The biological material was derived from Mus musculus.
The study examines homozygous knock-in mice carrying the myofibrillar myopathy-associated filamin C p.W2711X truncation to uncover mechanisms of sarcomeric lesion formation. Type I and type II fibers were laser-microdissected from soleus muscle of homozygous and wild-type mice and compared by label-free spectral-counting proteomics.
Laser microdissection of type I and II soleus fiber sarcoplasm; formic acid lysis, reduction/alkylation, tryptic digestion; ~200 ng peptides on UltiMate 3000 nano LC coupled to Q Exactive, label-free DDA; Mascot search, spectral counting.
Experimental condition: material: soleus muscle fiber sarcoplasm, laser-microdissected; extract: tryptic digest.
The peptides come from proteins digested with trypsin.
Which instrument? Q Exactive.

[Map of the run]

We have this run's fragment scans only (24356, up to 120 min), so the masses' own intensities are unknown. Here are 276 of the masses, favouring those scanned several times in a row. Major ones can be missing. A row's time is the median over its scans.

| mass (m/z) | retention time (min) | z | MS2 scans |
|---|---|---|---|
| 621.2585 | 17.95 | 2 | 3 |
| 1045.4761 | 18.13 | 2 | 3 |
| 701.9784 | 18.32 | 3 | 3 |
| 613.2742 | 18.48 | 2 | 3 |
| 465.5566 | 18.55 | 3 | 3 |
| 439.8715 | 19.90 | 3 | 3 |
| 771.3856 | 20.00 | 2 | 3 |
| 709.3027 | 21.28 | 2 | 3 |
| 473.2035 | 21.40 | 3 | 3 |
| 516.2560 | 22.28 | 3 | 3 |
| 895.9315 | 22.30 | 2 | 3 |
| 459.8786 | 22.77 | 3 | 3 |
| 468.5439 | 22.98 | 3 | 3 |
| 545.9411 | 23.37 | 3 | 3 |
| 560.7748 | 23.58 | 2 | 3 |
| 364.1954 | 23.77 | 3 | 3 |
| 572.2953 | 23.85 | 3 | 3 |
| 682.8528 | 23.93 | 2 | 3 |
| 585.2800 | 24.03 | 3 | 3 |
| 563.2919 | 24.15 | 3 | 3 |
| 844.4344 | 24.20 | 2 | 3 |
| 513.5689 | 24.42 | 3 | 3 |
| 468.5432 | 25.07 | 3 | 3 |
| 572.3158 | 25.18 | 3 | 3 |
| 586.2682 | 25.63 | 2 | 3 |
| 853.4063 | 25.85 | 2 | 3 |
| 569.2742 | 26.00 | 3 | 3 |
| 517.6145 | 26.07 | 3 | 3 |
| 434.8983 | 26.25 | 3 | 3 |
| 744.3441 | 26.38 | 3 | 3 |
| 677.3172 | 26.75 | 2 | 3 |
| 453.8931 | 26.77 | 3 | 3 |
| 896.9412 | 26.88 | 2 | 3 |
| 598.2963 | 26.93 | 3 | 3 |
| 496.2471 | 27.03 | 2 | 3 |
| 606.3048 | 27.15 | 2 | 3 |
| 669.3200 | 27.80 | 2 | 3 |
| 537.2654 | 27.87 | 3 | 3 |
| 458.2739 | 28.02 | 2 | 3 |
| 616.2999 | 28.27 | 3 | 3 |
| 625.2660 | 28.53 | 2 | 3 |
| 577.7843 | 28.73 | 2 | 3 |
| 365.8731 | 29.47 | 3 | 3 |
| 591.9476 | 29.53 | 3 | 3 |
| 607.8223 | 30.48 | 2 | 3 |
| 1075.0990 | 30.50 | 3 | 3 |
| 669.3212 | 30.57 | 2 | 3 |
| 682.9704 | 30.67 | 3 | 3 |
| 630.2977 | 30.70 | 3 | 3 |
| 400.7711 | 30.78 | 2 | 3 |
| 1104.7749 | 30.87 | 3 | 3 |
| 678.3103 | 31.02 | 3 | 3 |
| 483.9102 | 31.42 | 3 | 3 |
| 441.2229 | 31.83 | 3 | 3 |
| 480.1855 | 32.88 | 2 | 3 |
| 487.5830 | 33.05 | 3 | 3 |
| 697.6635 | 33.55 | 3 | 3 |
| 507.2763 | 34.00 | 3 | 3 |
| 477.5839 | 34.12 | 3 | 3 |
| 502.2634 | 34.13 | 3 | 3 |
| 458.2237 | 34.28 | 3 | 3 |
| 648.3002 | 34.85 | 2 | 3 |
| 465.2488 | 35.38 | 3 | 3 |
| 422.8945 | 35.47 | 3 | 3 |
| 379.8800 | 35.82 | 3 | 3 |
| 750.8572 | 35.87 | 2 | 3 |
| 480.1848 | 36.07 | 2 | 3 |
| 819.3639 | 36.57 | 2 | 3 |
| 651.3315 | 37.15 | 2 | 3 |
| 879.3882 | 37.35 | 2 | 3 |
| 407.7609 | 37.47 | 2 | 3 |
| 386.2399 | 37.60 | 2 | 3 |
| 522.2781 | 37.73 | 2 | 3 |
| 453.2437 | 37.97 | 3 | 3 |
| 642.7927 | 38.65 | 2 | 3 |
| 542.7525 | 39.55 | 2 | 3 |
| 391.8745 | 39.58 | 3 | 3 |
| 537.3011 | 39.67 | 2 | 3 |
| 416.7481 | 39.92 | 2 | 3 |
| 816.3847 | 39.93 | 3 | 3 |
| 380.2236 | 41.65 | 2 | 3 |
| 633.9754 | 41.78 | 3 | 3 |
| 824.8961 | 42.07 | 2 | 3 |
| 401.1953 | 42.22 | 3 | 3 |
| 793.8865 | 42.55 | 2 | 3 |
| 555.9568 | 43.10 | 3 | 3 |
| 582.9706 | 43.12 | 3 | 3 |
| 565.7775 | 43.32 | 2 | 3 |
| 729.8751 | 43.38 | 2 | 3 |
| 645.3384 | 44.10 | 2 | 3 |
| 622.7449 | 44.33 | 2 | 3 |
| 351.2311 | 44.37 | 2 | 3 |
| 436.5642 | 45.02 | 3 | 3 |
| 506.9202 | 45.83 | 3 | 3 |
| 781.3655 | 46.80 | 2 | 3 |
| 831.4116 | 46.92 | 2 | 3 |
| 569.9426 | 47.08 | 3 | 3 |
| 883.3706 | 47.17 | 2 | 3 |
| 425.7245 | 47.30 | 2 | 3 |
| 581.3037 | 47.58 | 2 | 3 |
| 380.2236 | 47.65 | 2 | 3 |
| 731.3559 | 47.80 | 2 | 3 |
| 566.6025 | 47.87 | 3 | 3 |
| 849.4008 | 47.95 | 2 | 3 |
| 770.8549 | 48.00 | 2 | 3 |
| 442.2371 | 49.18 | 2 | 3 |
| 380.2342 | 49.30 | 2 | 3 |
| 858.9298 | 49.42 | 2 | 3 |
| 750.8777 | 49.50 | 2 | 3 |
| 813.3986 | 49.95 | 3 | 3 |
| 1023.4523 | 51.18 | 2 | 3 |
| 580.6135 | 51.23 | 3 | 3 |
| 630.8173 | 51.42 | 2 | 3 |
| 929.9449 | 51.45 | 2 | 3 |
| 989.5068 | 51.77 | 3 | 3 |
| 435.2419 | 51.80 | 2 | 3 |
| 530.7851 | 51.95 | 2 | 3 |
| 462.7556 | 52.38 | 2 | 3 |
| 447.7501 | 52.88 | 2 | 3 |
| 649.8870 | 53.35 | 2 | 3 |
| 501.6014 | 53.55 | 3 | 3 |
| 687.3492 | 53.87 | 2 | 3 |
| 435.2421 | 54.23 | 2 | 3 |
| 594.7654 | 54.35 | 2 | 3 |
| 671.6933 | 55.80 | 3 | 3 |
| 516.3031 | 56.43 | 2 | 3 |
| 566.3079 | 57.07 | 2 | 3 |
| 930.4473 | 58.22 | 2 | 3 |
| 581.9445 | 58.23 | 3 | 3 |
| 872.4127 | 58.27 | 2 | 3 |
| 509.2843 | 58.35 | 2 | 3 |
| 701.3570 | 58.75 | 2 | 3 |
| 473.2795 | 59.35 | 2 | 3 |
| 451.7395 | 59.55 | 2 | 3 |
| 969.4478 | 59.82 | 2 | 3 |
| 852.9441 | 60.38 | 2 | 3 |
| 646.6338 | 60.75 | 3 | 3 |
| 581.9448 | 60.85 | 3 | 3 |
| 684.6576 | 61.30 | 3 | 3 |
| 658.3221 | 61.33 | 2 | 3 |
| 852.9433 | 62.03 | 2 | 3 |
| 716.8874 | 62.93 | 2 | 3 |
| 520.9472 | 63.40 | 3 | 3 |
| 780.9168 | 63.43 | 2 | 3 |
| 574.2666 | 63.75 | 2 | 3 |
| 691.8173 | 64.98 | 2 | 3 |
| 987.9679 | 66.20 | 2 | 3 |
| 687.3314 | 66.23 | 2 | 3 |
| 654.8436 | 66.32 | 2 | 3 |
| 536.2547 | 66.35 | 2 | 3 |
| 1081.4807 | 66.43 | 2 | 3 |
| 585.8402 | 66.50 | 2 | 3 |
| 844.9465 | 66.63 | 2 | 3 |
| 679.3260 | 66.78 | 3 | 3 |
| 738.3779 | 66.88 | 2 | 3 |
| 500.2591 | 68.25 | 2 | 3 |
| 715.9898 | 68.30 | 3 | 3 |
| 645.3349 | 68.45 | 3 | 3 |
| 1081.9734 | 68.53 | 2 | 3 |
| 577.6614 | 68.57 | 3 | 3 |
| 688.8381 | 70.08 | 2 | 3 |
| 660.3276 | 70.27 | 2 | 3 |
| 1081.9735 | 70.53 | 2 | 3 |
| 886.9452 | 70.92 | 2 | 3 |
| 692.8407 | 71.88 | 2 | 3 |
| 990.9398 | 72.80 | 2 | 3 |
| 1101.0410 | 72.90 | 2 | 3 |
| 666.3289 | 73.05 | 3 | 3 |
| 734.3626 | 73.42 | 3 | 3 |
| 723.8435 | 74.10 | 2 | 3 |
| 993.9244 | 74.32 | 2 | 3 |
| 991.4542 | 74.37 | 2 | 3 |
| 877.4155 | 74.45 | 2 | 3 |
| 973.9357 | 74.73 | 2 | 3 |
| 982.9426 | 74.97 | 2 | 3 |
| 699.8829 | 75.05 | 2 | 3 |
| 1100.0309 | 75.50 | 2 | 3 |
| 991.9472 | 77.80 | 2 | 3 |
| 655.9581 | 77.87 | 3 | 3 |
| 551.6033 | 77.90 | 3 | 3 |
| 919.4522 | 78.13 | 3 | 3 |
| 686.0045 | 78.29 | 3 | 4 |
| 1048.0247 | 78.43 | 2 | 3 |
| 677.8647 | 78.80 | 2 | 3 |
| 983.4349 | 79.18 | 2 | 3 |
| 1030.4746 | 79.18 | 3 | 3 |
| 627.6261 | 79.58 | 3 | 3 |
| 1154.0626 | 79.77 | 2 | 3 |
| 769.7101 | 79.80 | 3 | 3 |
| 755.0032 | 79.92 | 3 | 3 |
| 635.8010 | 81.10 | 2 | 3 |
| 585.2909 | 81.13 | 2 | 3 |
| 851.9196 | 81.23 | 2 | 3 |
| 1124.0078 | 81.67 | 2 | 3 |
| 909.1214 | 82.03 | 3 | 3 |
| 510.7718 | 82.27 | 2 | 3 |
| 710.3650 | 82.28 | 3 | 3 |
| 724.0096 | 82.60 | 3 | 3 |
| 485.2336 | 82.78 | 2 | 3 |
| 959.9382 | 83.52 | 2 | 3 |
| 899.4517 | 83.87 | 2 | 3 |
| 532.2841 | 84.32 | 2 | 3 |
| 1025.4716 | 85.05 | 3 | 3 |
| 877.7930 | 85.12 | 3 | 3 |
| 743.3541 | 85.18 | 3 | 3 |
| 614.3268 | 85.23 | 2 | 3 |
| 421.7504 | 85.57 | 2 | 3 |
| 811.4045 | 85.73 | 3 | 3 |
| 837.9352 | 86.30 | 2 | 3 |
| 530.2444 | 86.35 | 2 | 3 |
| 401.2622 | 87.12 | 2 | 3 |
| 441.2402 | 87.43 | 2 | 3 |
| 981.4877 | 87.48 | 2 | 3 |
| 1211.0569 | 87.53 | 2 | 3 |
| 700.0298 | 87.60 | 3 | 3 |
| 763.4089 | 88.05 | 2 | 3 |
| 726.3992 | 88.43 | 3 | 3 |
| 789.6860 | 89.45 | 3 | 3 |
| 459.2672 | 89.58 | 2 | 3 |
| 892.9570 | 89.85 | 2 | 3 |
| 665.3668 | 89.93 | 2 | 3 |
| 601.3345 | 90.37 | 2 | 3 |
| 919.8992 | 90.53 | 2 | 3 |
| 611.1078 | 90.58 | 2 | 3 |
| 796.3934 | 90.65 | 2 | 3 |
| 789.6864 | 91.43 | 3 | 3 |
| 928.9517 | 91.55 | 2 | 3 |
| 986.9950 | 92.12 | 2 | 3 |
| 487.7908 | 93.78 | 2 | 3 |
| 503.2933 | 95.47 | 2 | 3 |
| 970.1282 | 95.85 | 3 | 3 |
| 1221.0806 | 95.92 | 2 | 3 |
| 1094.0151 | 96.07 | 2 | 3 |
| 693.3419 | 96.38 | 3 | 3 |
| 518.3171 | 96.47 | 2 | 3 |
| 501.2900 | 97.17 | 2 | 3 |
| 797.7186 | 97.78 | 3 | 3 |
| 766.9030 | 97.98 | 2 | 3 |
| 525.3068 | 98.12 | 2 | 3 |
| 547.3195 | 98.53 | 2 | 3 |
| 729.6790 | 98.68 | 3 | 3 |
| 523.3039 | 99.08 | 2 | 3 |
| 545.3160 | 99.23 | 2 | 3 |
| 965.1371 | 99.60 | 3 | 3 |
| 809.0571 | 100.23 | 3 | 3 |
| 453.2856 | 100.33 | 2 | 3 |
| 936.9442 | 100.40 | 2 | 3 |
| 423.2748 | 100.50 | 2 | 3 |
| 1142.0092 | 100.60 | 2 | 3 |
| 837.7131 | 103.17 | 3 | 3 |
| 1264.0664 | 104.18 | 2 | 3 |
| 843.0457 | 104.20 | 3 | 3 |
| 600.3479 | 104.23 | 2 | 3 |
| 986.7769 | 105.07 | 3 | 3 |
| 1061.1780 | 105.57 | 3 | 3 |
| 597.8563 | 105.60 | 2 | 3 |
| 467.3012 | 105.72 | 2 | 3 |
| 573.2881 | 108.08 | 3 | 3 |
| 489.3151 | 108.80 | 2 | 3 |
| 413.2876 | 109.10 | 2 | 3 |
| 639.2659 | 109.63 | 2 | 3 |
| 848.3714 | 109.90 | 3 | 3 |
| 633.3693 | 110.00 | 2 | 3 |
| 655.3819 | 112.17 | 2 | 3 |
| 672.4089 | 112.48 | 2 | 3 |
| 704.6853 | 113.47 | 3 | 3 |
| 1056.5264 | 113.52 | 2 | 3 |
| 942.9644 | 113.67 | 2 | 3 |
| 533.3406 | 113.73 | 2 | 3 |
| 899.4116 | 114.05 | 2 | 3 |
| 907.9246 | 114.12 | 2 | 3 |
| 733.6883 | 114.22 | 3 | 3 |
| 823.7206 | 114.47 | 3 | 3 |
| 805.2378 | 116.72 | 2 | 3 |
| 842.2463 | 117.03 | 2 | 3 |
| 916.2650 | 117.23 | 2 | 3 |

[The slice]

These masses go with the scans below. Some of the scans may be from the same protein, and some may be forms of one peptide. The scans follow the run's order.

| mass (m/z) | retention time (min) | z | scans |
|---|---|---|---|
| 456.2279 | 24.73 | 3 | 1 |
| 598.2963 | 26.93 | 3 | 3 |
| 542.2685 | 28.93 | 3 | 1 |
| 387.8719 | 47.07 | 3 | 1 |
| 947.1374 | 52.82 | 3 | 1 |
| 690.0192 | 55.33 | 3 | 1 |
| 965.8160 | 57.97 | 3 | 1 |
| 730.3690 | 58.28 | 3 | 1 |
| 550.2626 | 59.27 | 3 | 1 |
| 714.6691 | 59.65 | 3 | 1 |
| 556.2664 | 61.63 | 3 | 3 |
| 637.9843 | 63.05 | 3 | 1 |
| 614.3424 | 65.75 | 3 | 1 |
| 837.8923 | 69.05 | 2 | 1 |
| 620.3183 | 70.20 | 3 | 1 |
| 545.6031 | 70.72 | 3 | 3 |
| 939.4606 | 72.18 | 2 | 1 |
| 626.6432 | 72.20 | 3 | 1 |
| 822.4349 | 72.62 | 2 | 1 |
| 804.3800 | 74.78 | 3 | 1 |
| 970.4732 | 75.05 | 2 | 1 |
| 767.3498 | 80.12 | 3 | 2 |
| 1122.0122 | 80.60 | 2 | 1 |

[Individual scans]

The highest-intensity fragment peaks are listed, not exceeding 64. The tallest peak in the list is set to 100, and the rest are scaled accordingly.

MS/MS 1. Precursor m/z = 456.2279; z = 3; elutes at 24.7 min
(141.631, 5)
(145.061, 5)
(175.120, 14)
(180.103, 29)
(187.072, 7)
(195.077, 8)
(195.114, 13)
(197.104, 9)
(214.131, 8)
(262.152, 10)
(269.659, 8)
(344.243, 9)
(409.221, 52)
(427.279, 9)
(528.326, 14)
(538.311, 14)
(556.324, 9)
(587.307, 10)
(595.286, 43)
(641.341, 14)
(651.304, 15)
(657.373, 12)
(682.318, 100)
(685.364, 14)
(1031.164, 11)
Peak annotations:
* 175.120 = y1
* 262.152 = y2
* 409.221 = y3
* 595.286 = y5
* 682.318 = y6
* 214.131 = b2
* 556.324 = b5
* 685.364 = b6
* 197.104 = b2-17
* 538.311 = b5-18
* 269.659 = b5-18^2+
* 528.326 = a5
* 657.373 = a6
* 145.061 = int(SG)
* 187.072 = int(GE)
Candidate peptides:
1) GRLQTESGEFSR (prob. 99%)
Source protein: Myosin-2 (Myh2, G3UW82)

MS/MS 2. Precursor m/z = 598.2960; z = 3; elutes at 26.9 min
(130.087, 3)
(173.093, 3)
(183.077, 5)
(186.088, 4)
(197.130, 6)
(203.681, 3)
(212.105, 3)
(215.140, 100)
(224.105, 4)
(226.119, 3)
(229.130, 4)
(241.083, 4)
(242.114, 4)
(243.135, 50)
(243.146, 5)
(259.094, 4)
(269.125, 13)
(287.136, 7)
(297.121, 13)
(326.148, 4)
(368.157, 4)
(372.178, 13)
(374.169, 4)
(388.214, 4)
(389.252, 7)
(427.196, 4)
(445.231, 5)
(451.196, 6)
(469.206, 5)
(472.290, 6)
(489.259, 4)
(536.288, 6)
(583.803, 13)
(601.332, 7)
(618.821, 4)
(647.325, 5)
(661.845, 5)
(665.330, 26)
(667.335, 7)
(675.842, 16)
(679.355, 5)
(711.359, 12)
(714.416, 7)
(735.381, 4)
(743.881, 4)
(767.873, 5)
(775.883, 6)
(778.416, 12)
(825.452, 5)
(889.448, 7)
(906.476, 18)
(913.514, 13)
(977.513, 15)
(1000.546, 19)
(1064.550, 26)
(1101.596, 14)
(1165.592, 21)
Peak annotations:
* 389.252 = y3
* 536.288 = y4
* 665.330 = y5
* 778.416 = y6
* 906.476 = y7
* 977.513 = y8
* 489.259 = y8^2+
* 1064.550 = y9
* 1165.592 = y10
* 618.821 = y11^2+
* 647.325 = y12^2+
* 675.842 = y13^2+
* 711.359 = y14^2+
* 775.883 = y15^2+
* 243.135 = b2
* 372.178 = b3
* 130.087 = y1-17
* 472.290 = y4-64
* 601.332 = y5-64
* 714.416 = y6-64
* 889.448 = y7-17
* 445.231 = y7-17^2+
* 913.514 = y8-64
* 1000.546 = y9-64
* 1101.596 = y10-64
* 679.355 = y14-64^2+
* 743.881 = y15-64^2+
* 215.140 = a2
* 173.093 = int(AT)
* 186.088 = int(AGG)
* 241.083 = int(EE-18)
* 243.146 = int(NK)
* 259.094 = int(EE)
* 269.125 = int(SAQ-18)
* 287.136 = int(SAQ)
Candidate peptides:
1) LEEAGGATSAQIEM[+15.9949]NKK (prob. 99%)
Source protein: Myosin-2 (Myh2, G3UW82) (or a close relative)

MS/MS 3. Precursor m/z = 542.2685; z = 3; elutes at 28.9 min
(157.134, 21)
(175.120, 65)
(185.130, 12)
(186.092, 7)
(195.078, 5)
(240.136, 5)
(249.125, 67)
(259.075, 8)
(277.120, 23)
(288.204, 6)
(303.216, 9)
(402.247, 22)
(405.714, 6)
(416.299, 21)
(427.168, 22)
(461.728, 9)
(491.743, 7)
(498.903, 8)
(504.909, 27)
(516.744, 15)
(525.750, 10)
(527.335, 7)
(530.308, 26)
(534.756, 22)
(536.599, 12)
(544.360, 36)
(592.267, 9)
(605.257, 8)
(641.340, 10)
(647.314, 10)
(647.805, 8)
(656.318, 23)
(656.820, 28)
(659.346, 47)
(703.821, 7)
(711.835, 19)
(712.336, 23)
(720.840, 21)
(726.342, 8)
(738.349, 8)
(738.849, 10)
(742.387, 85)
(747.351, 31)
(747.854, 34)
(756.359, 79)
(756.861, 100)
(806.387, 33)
Peak annotations:
* 175.120 = y1
* 303.216 = y2
* 416.299 = y3
* 544.360 = y4
* 405.714 = y6^2+
* 534.756 = y8^2+
* 592.267 = y9^2+
* 656.318 = y10^2+
* 720.840 = y11^2+
* 756.359 = y12^2+
* 185.130 = b2
* 605.257 = b10^2+
* 527.335 = y4-17
* 461.728 = y7-17^2+
* 525.750 = y8-18^2+
* 647.314 = y10-18^2+
* 647.805 = y10-17^2+
* 711.835 = y11-18^2+
* 712.336 = y11-17^2+
* 747.351 = y12-18^2+
* 747.854 = y12-17^2+
* 157.134 = a2
* 536.599 = prec-17^3+
* 656.820 = y10^2+ iso1
* 756.861 = y12^2+ iso1
Candidate peptides:
1) IAEKDEEIDQLKR plus a potassium ion in place of a proton (+37.956 Da), site not determined (prob. 90%)
Source protein: Myosin-2 (Myh2, G3UW82) (or a close relative)

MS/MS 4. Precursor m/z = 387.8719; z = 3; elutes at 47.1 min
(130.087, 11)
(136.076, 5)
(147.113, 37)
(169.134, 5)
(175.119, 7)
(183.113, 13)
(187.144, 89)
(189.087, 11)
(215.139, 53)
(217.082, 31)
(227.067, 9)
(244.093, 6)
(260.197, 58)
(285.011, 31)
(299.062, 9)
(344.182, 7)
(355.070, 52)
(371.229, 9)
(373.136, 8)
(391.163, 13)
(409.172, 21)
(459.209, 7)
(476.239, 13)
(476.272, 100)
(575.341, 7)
Peak annotations:
* 147.113 = y1
* 260.197 = y2
* 476.272 = y4
* 575.341 = y5
* 215.139 = b2
* 344.182 = b3
* 459.209 = b4
* 130.087 = y1-17
* 371.229 = y3-18
* 187.144 = a2
* 189.087 = int(SE-28)
* 217.082 = int(SE)
* 244.093 = int(DQ)
* 373.136 = int(EDQ)
Candidate peptides:
1) TLEDQVSELK (prob. 99%)
Source protein: Myosin-2 (Myh2, G3UW82) (or a close relative)

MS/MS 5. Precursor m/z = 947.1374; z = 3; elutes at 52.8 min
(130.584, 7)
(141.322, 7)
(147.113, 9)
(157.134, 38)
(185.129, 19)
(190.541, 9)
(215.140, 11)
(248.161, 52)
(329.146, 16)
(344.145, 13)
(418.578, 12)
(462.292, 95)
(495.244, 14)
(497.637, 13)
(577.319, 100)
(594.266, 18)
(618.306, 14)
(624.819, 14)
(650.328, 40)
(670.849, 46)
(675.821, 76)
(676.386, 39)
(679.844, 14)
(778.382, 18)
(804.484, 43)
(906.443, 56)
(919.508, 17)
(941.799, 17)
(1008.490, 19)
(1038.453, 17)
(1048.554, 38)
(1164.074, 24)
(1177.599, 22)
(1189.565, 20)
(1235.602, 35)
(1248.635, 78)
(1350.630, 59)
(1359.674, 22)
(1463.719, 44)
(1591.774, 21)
Peak annotations:
* 147.113 = y1
* 248.161 = y2
* 462.292 = y4
* 577.319 = y5
* 676.386 = y6
* 804.484 = y7
* 919.508 = y8
* 1048.554 = y9
* 1177.599 = y10
* 1248.635 = y11
* 624.819 = y11^2+
* 1164.074 = y20^2+
* 185.129 = b2
* 650.328 = b6
* 778.382 = b7
* 906.443 = b8
* 1235.602 = b11
* 618.306 = b11^2+
* 1350.630 = b12
* 675.821 = b12^2+
* 1463.719 = b13
* 1591.774 = b14
* 1189.565 = b21^2+
* 1359.674 = y12-17
* 679.844 = y12-18^2+
* 495.244 = b9-18^2+
* 157.134 = a2
* 215.140 = int(TL)
* 329.146 = int(QEA)
* 344.145 = int(LDD)
Candidate peptides:
1) ALQEAHQQTLDDLQAEEDKVN[+0.9840]TLTK (prob. 99%)
Source protein: Myosin-2 (Myh2, G3UW82) (or a close relative)

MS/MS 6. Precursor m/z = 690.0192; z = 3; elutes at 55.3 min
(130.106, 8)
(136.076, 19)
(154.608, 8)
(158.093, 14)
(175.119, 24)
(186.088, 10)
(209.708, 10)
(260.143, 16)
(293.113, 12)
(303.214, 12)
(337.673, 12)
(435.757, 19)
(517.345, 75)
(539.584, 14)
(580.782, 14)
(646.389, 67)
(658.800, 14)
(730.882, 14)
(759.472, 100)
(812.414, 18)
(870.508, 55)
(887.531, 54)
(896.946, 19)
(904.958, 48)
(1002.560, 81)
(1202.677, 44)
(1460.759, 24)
Peak annotations:
* 175.119 = y1
* 303.214 = y2
* 517.345 = y4
* 646.389 = y5
* 759.472 = y6
* 887.531 = y7
* 1002.560 = y8
* 1202.677 = y10
* 1460.759 = y12
* 730.882 = y12^2+
* 812.414 = y13^2+
* 904.958 = y15^2+
* 260.143 = b2
* 158.093 = y1-17
* 870.508 = y7-17
* 435.757 = y7-17^2+
* 186.088 = int(NA)
* 293.113 = int(YE)
* 136.076 = Y immonium
Candidate peptides:
1) MKNAYEESLDQLETLKR (prob. 99%)
Source protein: Myosin-2 (Myh2, G3UW82)

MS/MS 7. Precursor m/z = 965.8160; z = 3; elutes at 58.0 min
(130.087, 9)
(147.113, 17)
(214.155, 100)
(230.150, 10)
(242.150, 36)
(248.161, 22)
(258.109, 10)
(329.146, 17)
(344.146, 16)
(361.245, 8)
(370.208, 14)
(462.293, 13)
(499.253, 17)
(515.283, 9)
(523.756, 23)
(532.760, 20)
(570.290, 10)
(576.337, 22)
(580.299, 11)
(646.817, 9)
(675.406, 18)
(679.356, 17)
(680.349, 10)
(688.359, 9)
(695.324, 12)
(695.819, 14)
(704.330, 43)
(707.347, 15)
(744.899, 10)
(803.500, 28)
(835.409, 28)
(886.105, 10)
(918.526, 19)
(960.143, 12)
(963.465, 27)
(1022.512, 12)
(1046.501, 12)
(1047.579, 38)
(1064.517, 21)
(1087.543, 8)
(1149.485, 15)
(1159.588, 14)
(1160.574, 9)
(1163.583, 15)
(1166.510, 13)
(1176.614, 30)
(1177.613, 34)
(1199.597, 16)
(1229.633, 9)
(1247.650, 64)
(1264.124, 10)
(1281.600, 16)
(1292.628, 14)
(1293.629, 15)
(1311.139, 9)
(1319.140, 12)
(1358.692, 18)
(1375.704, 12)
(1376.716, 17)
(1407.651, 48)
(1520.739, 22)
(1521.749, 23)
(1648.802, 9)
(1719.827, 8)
Against scan 5, the neutral mass is about 56.04 Da heavier. Recurring here: scan 5's y1, y2 and y4.
Peak annotations:
* 147.113 = y1
* 248.161 = y2
* 361.245 = y3
* 462.293 = y4
* 576.337 = y5
* 675.406 = y6
* 803.500 = y7
* 918.526 = y8
* 1047.579 = y9
* 1176.614 = y10
* 1247.650 = y11
* 1375.704 = y12
* 688.359 = y12^2+
* 744.899 = y13^2+
* 1163.583 = y20^2+
* 242.150 = b2
* 370.208 = b3
* 499.253 = b4
* 570.290 = b5
* 707.347 = b6
* 835.409 = b7
* 963.465 = b8
* 1064.517 = b9
* 532.760 = b9^2+
* 1292.628 = b11
* 646.817 = b11^2+
* 1407.651 = b12
* 704.330 = b12^2+
* 1520.739 = b13
* 1648.802 = b14
* 1719.827 = b15
* 130.087 = y1-17
* 230.150 = y2-18
* 515.283 = y9-18^2+
* 1229.633 = y11-18
* 1358.692 = y12-17
* 679.356 = y12-18^2+
* 1022.512 = y18-17^2+
* 1319.140 = y23-17^2+
* 1046.501 = b9-18
* 523.756 = b9-18^2+
* 1159.588 = b10-18
* 580.299 = b10-18^2+
* 695.324 = b12-18^2+
* 695.819 = b12-17^2+
* 214.155 = a2
* 960.143 = prec-17^3+
* 258.109 = int(QE)
* 329.146 = int(QEA)
* 344.146 = int(LDD)
* 1177.613 = y10 iso1
* 1293.629 = b11 iso1
* 1376.716 = y12 iso1
* 1521.749 = b13 iso1
Candidate peptides:
1) [+57.0215]-ALQEAHQQTLDDLQAEEDKVNTLTK (prob. 65%)
Source protein: Myosin-2 (Myh2, G3UW82) (or a close relative), if the peptide is right

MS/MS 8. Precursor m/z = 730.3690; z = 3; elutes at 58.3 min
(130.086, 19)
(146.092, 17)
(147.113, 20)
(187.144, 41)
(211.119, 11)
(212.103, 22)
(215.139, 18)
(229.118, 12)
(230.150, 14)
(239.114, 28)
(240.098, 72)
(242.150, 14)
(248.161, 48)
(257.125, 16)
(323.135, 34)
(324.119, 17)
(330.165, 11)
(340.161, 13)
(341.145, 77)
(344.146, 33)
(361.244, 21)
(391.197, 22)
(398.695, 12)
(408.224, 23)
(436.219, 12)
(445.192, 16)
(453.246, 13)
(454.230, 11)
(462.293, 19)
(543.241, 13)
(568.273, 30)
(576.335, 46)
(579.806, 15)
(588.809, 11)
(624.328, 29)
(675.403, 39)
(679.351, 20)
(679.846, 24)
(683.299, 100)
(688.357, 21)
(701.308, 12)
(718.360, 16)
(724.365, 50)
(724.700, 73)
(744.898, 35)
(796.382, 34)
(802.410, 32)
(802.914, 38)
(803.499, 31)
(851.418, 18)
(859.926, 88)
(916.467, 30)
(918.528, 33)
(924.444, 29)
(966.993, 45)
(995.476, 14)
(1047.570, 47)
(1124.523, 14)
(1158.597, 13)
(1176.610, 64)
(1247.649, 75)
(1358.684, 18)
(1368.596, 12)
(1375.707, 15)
Against scan 5, the neutral mass is about 650.31 Da lighter. Recurring here: scan 5's y1, y2 and y4.
Peak annotations:
* 147.113 = y1
* 248.161 = y2
* 361.244 = y3
* 462.293 = y4
* 576.335 = y5
* 675.403 = y6
* 803.499 = y7
* 918.528 = y8
* 1047.570 = y9
* 1176.610 = y10
* 588.809 = y10^2+
* 1247.649 = y11
* 624.328 = y11^2+
* 1375.707 = y12
* 688.357 = y12^2+
* 744.898 = y13^2+
* 802.410 = y14^2+
* 859.926 = y15^2+
* 916.467 = y16^2+
* 966.993 = y17^2+
* 257.125 = b2
* 701.308 = b6
* 130.086 = y1-17
* 230.150 = y2-18
* 1158.597 = y10-18
* 579.806 = y10-18^2+
* 1358.684 = y12-17
* 679.351 = y12-18^2+
* 679.846 = y12-17^2+
* 851.418 = y15-17^2+
* 239.114 = b2-18
* 240.098 = b2-17
* 340.161 = b3-18
* 341.145 = b3-17
* 453.246 = b4-18
* 454.230 = b4-17
* 568.273 = b5-18
* 683.299 = b6-18
* 796.382 = b7-18
* 924.444 = b8-18
* 995.476 = b9-18
* 1124.523 = b10-18
* 1368.596 = b12-18
* 724.365 = prec-18^3+
* 724.700 = prec-17^3+
* 187.144 = int(TL-28)
* 215.139 = int(TL)
* 229.118 = int(LD)
* 242.150 = int(LQ)
* 330.165 = int(TLD)
* 344.146 = int(LDD)
* 445.192 = int(TLDD)
* 802.914 = y14^2+ iso1
Candidate peptides:
1) QQTLDDLQAEEDKVNTLTK (prob. 99%)
Source protein: Myosin-2 (Myh2, G3UW82) (or a close relative)

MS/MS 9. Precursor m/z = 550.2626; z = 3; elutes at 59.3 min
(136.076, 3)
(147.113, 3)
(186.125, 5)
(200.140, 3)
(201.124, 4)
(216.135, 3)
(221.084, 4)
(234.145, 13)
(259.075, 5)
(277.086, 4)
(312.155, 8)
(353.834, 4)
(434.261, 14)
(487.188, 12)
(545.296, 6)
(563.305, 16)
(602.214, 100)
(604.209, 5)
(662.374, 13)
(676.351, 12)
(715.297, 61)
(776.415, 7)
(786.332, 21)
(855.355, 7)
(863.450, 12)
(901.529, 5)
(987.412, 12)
Peak annotations:
* 147.113 = y1
* 234.145 = y2
* 434.261 = y4
* 563.305 = y5
* 662.374 = y6
* 776.415 = y7
* 863.450 = y8
* 277.086 = b2
* 487.188 = b4
* 602.214 = b5
* 715.297 = b6
* 786.332 = b7
* 987.412 = b9
* 216.135 = y2-18
* 545.296 = y5-18
* 259.075 = b2-18
* 855.355 = b8-18
* 201.124 = int(TV)
Candidate peptides:
1) M[+15.9949]EID[-18.0106]DLASNVETVSK (prob. 60%)
2) M[+15.9949]E[-18.0106]IDDLASNVETVSK (prob. 15%)
3) M[+15.9949]EIDD[-18.0106]LASNVETVSK (prob. 15%)
The site of the modification is ambiguous.
Source protein: Myosin-2 (Myh2, G3UW82)

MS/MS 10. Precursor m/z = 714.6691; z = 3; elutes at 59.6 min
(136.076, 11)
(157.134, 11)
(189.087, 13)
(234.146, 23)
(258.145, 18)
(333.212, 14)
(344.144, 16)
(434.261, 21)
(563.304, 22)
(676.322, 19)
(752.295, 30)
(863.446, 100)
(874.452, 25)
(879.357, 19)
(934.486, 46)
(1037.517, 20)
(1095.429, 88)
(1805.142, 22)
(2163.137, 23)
Peak annotations:
* 234.146 = y2
* 333.212 = y3
* 434.261 = y4
* 563.304 = y5
* 863.446 = y8
* 934.486 = y9
* 752.295 = b6
* 1095.429 = b9
* 189.087 = a2
* 344.144 = int(IDD)
Candidate peptides:
1) SEM[+15.9949]KMEIDDLASNVETVSK (prob. 55%)
2) SEMKM[+15.9949]EIDDLASNVETVSK (prob. 35%)
The site of the modification is ambiguous.
Source protein: Myosin-2 (Myh2, G3UW82)

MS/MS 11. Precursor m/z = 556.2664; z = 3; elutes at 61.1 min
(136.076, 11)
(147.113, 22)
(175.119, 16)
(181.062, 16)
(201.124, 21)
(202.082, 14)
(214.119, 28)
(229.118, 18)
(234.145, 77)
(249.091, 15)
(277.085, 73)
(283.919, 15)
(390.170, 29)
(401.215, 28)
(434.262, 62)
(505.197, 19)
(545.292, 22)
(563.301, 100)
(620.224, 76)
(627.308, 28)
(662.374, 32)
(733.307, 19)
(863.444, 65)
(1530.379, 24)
Peak annotations:
* 147.113 = y1
* 234.145 = y2
* 434.262 = y4
* 563.301 = y5
* 662.374 = y6
* 863.444 = y8
* 277.085 = b2
* 390.170 = b3
* 505.197 = b4
* 620.224 = b5
* 733.307 = b6
* 545.292 = y5-18
* 249.091 = a2
* 201.124 = int(TV)
* 202.082 = int(SN)
* 214.119 = int(NV)
* 229.118 = int(ID)
Candidate peptides:
1) M[+15.9949]EIDDLASNVETVSK (prob. 99%)
Source protein: Myosin-2 (Myh2, G3UW82)

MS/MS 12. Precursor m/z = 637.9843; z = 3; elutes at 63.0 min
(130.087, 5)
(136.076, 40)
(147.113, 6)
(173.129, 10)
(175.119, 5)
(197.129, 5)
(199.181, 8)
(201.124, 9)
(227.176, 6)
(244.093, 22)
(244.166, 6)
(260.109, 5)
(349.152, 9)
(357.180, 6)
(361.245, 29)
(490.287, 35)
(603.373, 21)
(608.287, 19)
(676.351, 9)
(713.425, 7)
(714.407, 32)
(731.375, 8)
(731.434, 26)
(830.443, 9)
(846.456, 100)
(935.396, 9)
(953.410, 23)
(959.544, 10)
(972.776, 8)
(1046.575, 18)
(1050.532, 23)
Relative to scan 6, this peptide measures about 156.10 Da lighter. Shifted by that mass: scan 6's y2 to 147.113 (y1 here), y4 to 361.245 (y3 here), y5 to 490.287 (y4 here), y6 to 603.373 (y5 here), y7 to 731.434 (y6 here).
Peak annotations:
* 147.113 = y1
* 361.245 = y3
* 490.287 = y4
* 603.373 = y5
* 731.434 = y6
* 846.456 = y7
* 959.544 = y8
* 1046.575 = y9
* 608.287 = b5
* 953.410 = b8
* 130.087 = y1-17
* 713.425 = y6-18
* 714.407 = y6-17
* 935.396 = b8-18
* 173.129 = int(SL-28)
* 201.124 = int(SL)
* 244.093 = int(DQ)
* 349.152 = int(NAY)
* 357.180 = int(LDQ)
* 136.076 = Y immonium
Candidate peptides:
1) MKNAYEESLDQLETLK (prob. 99%)
Source protein: Myosin-2 (Myh2, G3UW82)

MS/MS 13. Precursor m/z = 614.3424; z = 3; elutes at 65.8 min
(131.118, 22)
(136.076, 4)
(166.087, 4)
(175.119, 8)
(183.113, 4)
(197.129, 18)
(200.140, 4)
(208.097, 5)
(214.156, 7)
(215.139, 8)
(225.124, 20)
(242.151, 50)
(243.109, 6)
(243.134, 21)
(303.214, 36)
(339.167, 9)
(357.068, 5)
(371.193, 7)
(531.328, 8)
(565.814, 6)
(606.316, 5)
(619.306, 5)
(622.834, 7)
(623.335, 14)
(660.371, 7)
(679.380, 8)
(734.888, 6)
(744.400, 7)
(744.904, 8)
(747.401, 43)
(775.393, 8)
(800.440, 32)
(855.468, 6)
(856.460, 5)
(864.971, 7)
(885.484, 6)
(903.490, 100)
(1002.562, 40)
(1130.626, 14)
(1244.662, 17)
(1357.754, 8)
Peak annotations:
* 303.214 = y2
* 531.328 = y4
* 660.371 = y5
* 747.401 = y6
* 903.490 = y7
* 1002.562 = y8
* 1130.626 = y9
* 565.814 = y9^2+
* 1244.662 = y10
* 622.834 = y10^2+
* 1357.754 = y11
* 679.380 = y11^2+
* 800.440 = y13^2+
* 242.151 = b2
* 885.484 = y7-18
* 734.888 = y12-18^2+
* 855.468 = y14-18^2+
* 225.124 = b2-17
* 214.156 = a2
* 215.139 = int(LE-28)
* 243.109 = int(NQ)
* 243.134 = int(LE)
* 371.193 = int(QLE)
Candidate peptides:
1) IQLELNQVK[+27.9949]SEIDRK (prob. 90%)
Source protein: Myosin-2 (Myh2, G3UW82) (or a close relative)

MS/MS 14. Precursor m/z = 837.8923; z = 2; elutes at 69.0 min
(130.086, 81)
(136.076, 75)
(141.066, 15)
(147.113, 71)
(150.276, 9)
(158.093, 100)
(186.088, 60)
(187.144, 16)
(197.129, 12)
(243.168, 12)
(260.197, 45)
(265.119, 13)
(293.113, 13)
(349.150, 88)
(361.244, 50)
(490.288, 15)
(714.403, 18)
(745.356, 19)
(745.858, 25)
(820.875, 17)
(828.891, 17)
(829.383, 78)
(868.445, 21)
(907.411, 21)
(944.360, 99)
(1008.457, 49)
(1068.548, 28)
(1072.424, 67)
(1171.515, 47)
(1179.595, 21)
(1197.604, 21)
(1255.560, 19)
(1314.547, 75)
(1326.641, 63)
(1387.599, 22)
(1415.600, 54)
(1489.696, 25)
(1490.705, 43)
Against scan 12, this peptide measures about 237.16 Da lighter. The peaks in common include that scan's y1, y3 and y4.
Peak annotations:
* 147.113 = y1
* 260.197 = y2
* 361.244 = y3
* 490.288 = y4
* 868.445 = y7
* 1068.548 = y9
* 1197.604 = y10
* 1326.641 = y11
* 1489.696 = y12
* 745.356 = y12^2+
* 186.088 = b2
* 349.150 = b3
* 944.360 = b8
* 1072.424 = b9
* 1314.547 = b11
* 1415.600 = b12
* 130.086 = y1-17
* 243.168 = y2-17
* 714.403 = y6-17
* 1179.595 = y10-18
* 158.093 = a2
* 1387.599 = a12
* 828.891 = prec-18^2+
* 829.383 = prec-17^2+
* 265.119 = int(YE-28)
* 293.113 = int(YE)
* 136.076 = Y immonium
* 745.858 = y12^2+ iso1
* 1490.705 = y12 iso1
Candidate peptides:
1) NAYEESLDQLETLK + a sodium ion in place of a proton (+21.982 Da) (site open) (prob. 90%)
Source protein: Myosin-2 (Myh2, G3UW82) (or a close relative)

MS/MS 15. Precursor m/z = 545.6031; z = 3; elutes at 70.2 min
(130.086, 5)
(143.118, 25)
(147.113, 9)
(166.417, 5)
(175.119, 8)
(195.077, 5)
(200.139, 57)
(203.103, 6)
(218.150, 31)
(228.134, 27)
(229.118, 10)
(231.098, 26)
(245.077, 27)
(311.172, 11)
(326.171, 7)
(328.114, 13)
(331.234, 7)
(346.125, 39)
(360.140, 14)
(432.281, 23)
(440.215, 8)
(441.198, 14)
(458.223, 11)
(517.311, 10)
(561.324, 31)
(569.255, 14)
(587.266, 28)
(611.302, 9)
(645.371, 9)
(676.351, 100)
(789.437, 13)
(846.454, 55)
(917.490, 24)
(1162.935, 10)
Peak annotations:
* 147.113 = y1
* 218.150 = y2
* 331.234 = y3
* 432.281 = y4
* 561.324 = y5
* 676.351 = y6
* 789.437 = y7
* 846.454 = y8
* 917.490 = y9
* 228.134 = b2
* 458.223 = b4
* 587.266 = b5
* 130.086 = y1-17
* 311.172 = b3-18
* 440.215 = b4-18
* 441.198 = b4-17
* 569.255 = b5-18
* 200.139 = a2
* 203.103 = int(TE-28)
* 229.118 = int(LD)
* 231.098 = int(TE)
* 245.077 = int(DE)
* 328.114 = int(DET-18)
* 346.125 = int(DET)
* 360.140 = int(TEE)
Candidate peptides:
1) NLTEEMAGLDETIAK (prob. 99%)
Source protein: Myosin-2 (Myh2, G3UW82) (or a close relative)

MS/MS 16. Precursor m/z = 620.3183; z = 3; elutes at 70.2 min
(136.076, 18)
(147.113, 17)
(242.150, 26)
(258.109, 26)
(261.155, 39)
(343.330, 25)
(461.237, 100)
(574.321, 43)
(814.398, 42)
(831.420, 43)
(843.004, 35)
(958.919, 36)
Peak annotations:
* 147.113 = y1
* 261.155 = y3
* 461.237 = y5
* 574.321 = y6
* 831.420 = y8
* 242.150 = b2
* 814.398 = b7
* 258.109 = int(QE)
Candidate peptides:
1) LQQEISDLTEQIAEGGK (prob. 90%)
Source protein: Myosin-2 (Myh2, G3UW82) (or a close relative)

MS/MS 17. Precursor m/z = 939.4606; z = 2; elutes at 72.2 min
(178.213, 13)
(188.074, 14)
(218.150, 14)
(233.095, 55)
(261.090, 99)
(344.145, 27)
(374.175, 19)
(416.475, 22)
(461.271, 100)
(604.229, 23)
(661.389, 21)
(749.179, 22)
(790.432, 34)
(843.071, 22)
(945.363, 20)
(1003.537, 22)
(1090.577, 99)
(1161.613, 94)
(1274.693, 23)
Peak annotations:
* 218.150 = y2
* 461.271 = y4
* 661.389 = y6
* 790.432 = y7
* 1003.537 = y9
* 1090.577 = y10
* 1161.613 = y11
* 1274.693 = y12
* 261.090 = b2
* 374.175 = b3
* 604.229 = b5
* 233.095 = a2
* 344.145 = int(IDD)
Candidate peptides:
1) MEIDDLASNVETVSK[+27.9949]AK (prob. 85%)
Source protein: Myosin-2 (Myh2, G3UW82)

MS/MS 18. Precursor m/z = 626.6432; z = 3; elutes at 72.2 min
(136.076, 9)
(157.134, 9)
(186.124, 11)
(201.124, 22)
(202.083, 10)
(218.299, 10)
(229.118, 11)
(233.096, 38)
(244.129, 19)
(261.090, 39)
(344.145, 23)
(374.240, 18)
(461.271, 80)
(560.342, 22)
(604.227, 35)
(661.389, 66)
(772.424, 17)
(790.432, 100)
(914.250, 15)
Peak annotations:
* 374.240 = y3
* 461.271 = y4
* 560.342 = y5
* 661.389 = y6
* 790.432 = y7
* 261.090 = b2
* 604.227 = b5
* 201.124 = y2-17
* 772.424 = y7-18
* 233.096 = a2
* 202.083 = int(SN)
* 229.118 = int(ID)
* 244.129 = int(SK[+27.9949])
* 344.145 = int(IDD)
Candidate peptides:
1) MEIDDLASNVETVSK[+27.9949]AK (prob. 40%)
Source protein: Myosin-2 (Myh2, G3UW82), if the peptide is right

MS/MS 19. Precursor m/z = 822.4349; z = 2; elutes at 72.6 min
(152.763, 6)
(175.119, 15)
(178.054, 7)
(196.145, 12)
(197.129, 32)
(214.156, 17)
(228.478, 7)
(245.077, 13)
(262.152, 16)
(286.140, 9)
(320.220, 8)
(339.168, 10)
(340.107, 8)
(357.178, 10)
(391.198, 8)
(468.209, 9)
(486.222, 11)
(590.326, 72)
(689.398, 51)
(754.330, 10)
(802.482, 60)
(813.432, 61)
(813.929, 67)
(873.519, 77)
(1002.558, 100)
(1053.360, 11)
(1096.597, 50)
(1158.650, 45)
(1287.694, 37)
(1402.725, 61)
Peak annotations:
* 175.119 = y1
* 262.152 = y2
* 590.326 = y5
* 689.398 = y6
* 802.482 = y7
* 873.519 = y8
* 1002.558 = y9
* 1158.650 = y10
* 1287.694 = y11
* 1402.725 = y12
* 357.178 = b3
* 486.222 = b4
* 339.168 = b3-18
* 468.209 = b4-18
* 754.330 = b6-17
* 214.156 = a2
* 813.432 = prec-18^2+
* 813.929 = prec-17^2+
* 245.077 = int(DE)
* 286.140 = int(EK[+27.9949])
Candidate peptides:
1) QLDEK[+27.9949]EALVSQLSR (prob. 90%)
Source protein: Myosin-2 (Myh2, G3UW82)

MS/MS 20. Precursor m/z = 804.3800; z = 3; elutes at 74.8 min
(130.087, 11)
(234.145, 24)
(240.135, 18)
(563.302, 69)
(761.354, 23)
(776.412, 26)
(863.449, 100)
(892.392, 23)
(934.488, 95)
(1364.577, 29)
Peak annotations:
* 234.145 = y2
* 563.302 = y5
* 776.412 = y7
* 863.449 = y8
* 934.488 = y9
* 761.354 = b6
* 892.392 = b7
* 1364.577 = b11
* 130.087 = y1-17
* 240.135 = b2-18
Candidate peptides:
1) EKSEMK[+27.9949]MEIDDLASNVETVSK (prob. 35%)
Source protein: Myosin-2 (Myh2, G3UW82), if the peptide is right

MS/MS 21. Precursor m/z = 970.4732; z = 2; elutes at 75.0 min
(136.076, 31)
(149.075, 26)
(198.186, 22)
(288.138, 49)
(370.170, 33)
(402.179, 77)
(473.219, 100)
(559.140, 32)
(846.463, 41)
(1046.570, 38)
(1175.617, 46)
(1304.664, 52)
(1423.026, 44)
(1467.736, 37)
Peak annotations:
* 846.463 = y7
* 1046.570 = y9
* 1175.617 = y10
* 1304.664 = y11
* 1467.736 = y12
* 288.138 = b2
* 402.179 = b3
* 473.219 = b4
* 136.076 = Y immonium
Candidate peptides:
1) MK[+27.9949]NAYEESLDQLETLK (prob. 35%)
Source protein: Myosin-2 (Myh2, G3UW82), if the peptide is right

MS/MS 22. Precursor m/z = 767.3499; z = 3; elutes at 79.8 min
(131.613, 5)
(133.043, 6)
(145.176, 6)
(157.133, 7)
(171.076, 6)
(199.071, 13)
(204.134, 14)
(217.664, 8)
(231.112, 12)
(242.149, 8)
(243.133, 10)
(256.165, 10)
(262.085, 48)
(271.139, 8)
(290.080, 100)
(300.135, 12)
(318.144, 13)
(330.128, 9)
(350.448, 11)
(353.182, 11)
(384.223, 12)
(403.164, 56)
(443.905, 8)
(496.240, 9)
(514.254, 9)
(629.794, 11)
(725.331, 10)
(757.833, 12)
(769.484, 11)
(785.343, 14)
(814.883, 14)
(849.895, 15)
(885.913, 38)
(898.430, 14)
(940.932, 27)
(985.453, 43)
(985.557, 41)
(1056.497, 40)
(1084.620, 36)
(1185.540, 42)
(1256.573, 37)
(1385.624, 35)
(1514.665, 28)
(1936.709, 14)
Peak annotations:
* 204.134 = y2
* 785.343 = y6
* 898.430 = y7
* 985.453 = y8
* 1056.497 = y9
* 1185.540 = y10
* 1256.573 = y11
* 1385.624 = y12
* 1514.665 = y13
* 757.833 = y13^2+
* 849.895 = y15^2+
* 290.080 = b2
* 403.164 = b3
* 940.932 = y17-17^2+
* 133.043 = a1
* 262.085 = a2
* 242.149 = int(LQ)
* 243.133 = int(EL)
* 256.165 = int(AAL)
* 271.139 = int(QAA)
* 330.128 = int(EEA)
* 384.223 = int(LQAA)
Candidate peptides:
1) C[+57.0215]ELQAALEEAEASLEH[+57.0215]EEGK (prob. 40%)
2) C[+57.0215]ELQAALEEAEASLEHEE[+57.0215]GK (prob. 10%)
3) C[+57.0215]ELQAALEEAEASLEHE[+57.0215]EGK (prob. 10%)
4) C[+57.0215]ELQAALEEAEASLE[+57.0215]HEEGK (prob. 10%)
The site of the modification is ambiguous.
Source protein: Myosin-2 (Myh2, G3UW82) (or a close relative), if the peptide is right

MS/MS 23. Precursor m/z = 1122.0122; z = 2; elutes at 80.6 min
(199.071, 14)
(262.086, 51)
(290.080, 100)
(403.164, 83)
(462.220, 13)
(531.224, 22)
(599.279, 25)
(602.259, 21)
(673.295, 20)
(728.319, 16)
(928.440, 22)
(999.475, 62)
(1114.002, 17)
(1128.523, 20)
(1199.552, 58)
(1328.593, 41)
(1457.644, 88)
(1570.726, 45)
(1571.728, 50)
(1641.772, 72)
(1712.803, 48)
Peak annotations:
* 462.220 = y4
* 599.279 = y5
* 728.319 = y6
* 928.440 = y8
* 999.475 = y9
* 1128.523 = y10
* 1199.552 = y11
* 1328.593 = y12
* 1457.644 = y13
* 1570.726 = y14
* 1641.772 = y15
* 1712.803 = y16
* 290.080 = b2
* 403.164 = b3
* 531.224 = b4
* 602.259 = b5
* 673.295 = b6
* 262.086 = a2
* 1571.728 = y14 iso1
Candidate peptides:
1) C[+57.0215]ELQAALEEAEASLEHEEGK (prob. 50%)
2) C[+57.0215]EIQAALEEAEASLEHEEGK (prob. 50%)
I/L variants: identical fragment masses.
Source protein: Myosin-2 (Myh2, G3UW82) (or a close relative)

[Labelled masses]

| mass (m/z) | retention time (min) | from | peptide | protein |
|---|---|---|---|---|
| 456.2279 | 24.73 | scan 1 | GRLQTESGEFSR | Myh2 |
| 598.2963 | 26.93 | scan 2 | LEEAGGATSAQIEM[+15.9949]NKK | Myh2 (or a close relative) |
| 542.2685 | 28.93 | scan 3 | IAEKDEEIDQLKR plus a potassium ion in place of a proton (+37.956 Da), site not determined | Myh2 (or a close relative) |
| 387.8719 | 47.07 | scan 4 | TLEDQVSELK | Myh2 (or a close relative) |
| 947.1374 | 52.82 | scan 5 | ALQEAHQQTLDDLQAEEDKVN[+0.9840]TLTK | Myh2 (or a close relative) |
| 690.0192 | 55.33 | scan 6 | MKNAYEESLDQLETLKR | Myh2 |
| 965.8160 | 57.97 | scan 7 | [+57.0215]-ALQEAHQQTLDDLQAEEDKVNTLTK (uncertain) | Myh2 (or a close relative), if the peptide is right |
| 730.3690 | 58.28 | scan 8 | QQTLDDLQAEEDKVNTLTK | Myh2 (or a close relative) |
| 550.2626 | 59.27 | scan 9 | M[+15.9949]EID[-18.0106]DLASNVETVSK (site uncertain) | Myh2 |
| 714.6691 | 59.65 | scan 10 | SEM[+15.9949]KMEIDDLASNVETVSK (site uncertain) | Myh2 |
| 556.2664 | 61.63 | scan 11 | M[+15.9949]EIDDLASNVETVSK | Myh2 |
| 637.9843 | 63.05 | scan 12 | MKNAYEESLDQLETLK | Myh2 |
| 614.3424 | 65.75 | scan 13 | IQLELNQVK[+27.9949]SEIDRK | Myh2 (or a close relative) |
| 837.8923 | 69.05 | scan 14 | NAYEESLDQLETLK with a sodium ion in place of a proton (+21.982 Da); the site is not settled | Myh2 (or a close relative) |
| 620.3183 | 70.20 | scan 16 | LQQEISDLTEQIAEGGK | Myh2 (or a close relative) |
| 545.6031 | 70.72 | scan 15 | NLTEEMAGLDETIAK | Myh2 (or a close relative) |
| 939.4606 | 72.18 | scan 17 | MEIDDLASNVETVSK[+27.9949]AK | Myh2 |
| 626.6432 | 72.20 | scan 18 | MEIDDLASNVETVSK[+27.9949]AK (only a guess) | Myh2, if the peptide is right |
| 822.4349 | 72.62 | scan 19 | QLDEK[+27.9949]EALVSQLSR | Myh2 |
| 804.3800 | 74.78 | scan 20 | EKSEMK[+27.9949]MEIDDLASNVETVSK (only a guess) | Myh2, if the peptide is right |
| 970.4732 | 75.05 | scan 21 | MK[+27.9949]NAYEESLDQLETLK (only a guess) | Myh2, if the peptide is right |
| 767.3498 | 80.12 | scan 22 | C[+57.0215]ELQAALEEAEASLEH[+57.0215]EEGK (only a guess) | Myh2 (or a close relative), if the peptide is right |
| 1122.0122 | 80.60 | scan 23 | C[+57.0215]ELQAALEEAEASLEHEEGK (I or L uncertain) | Myh2 (or a close relative) |

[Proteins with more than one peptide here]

- Scans 1, 2, 3, 4, 5, 6, 8, 9, 10, 11, 12, 13, 14, 15, 16, 17, 19 and 23: 17 peptides of Myosin-2 (Myh2, G3UW82). These scans cover residues 984-998, 1005-1029, 1157-1173, 1229-1249, 1258-1267, 1285-1310, 1491-1507, 1512-1528, 1545-1564 and 1568-1595 of its 1942 residues. 10 of the peptides could also come from a close relative. Scans 7, 18, 20, 21 and 22 may belong here too.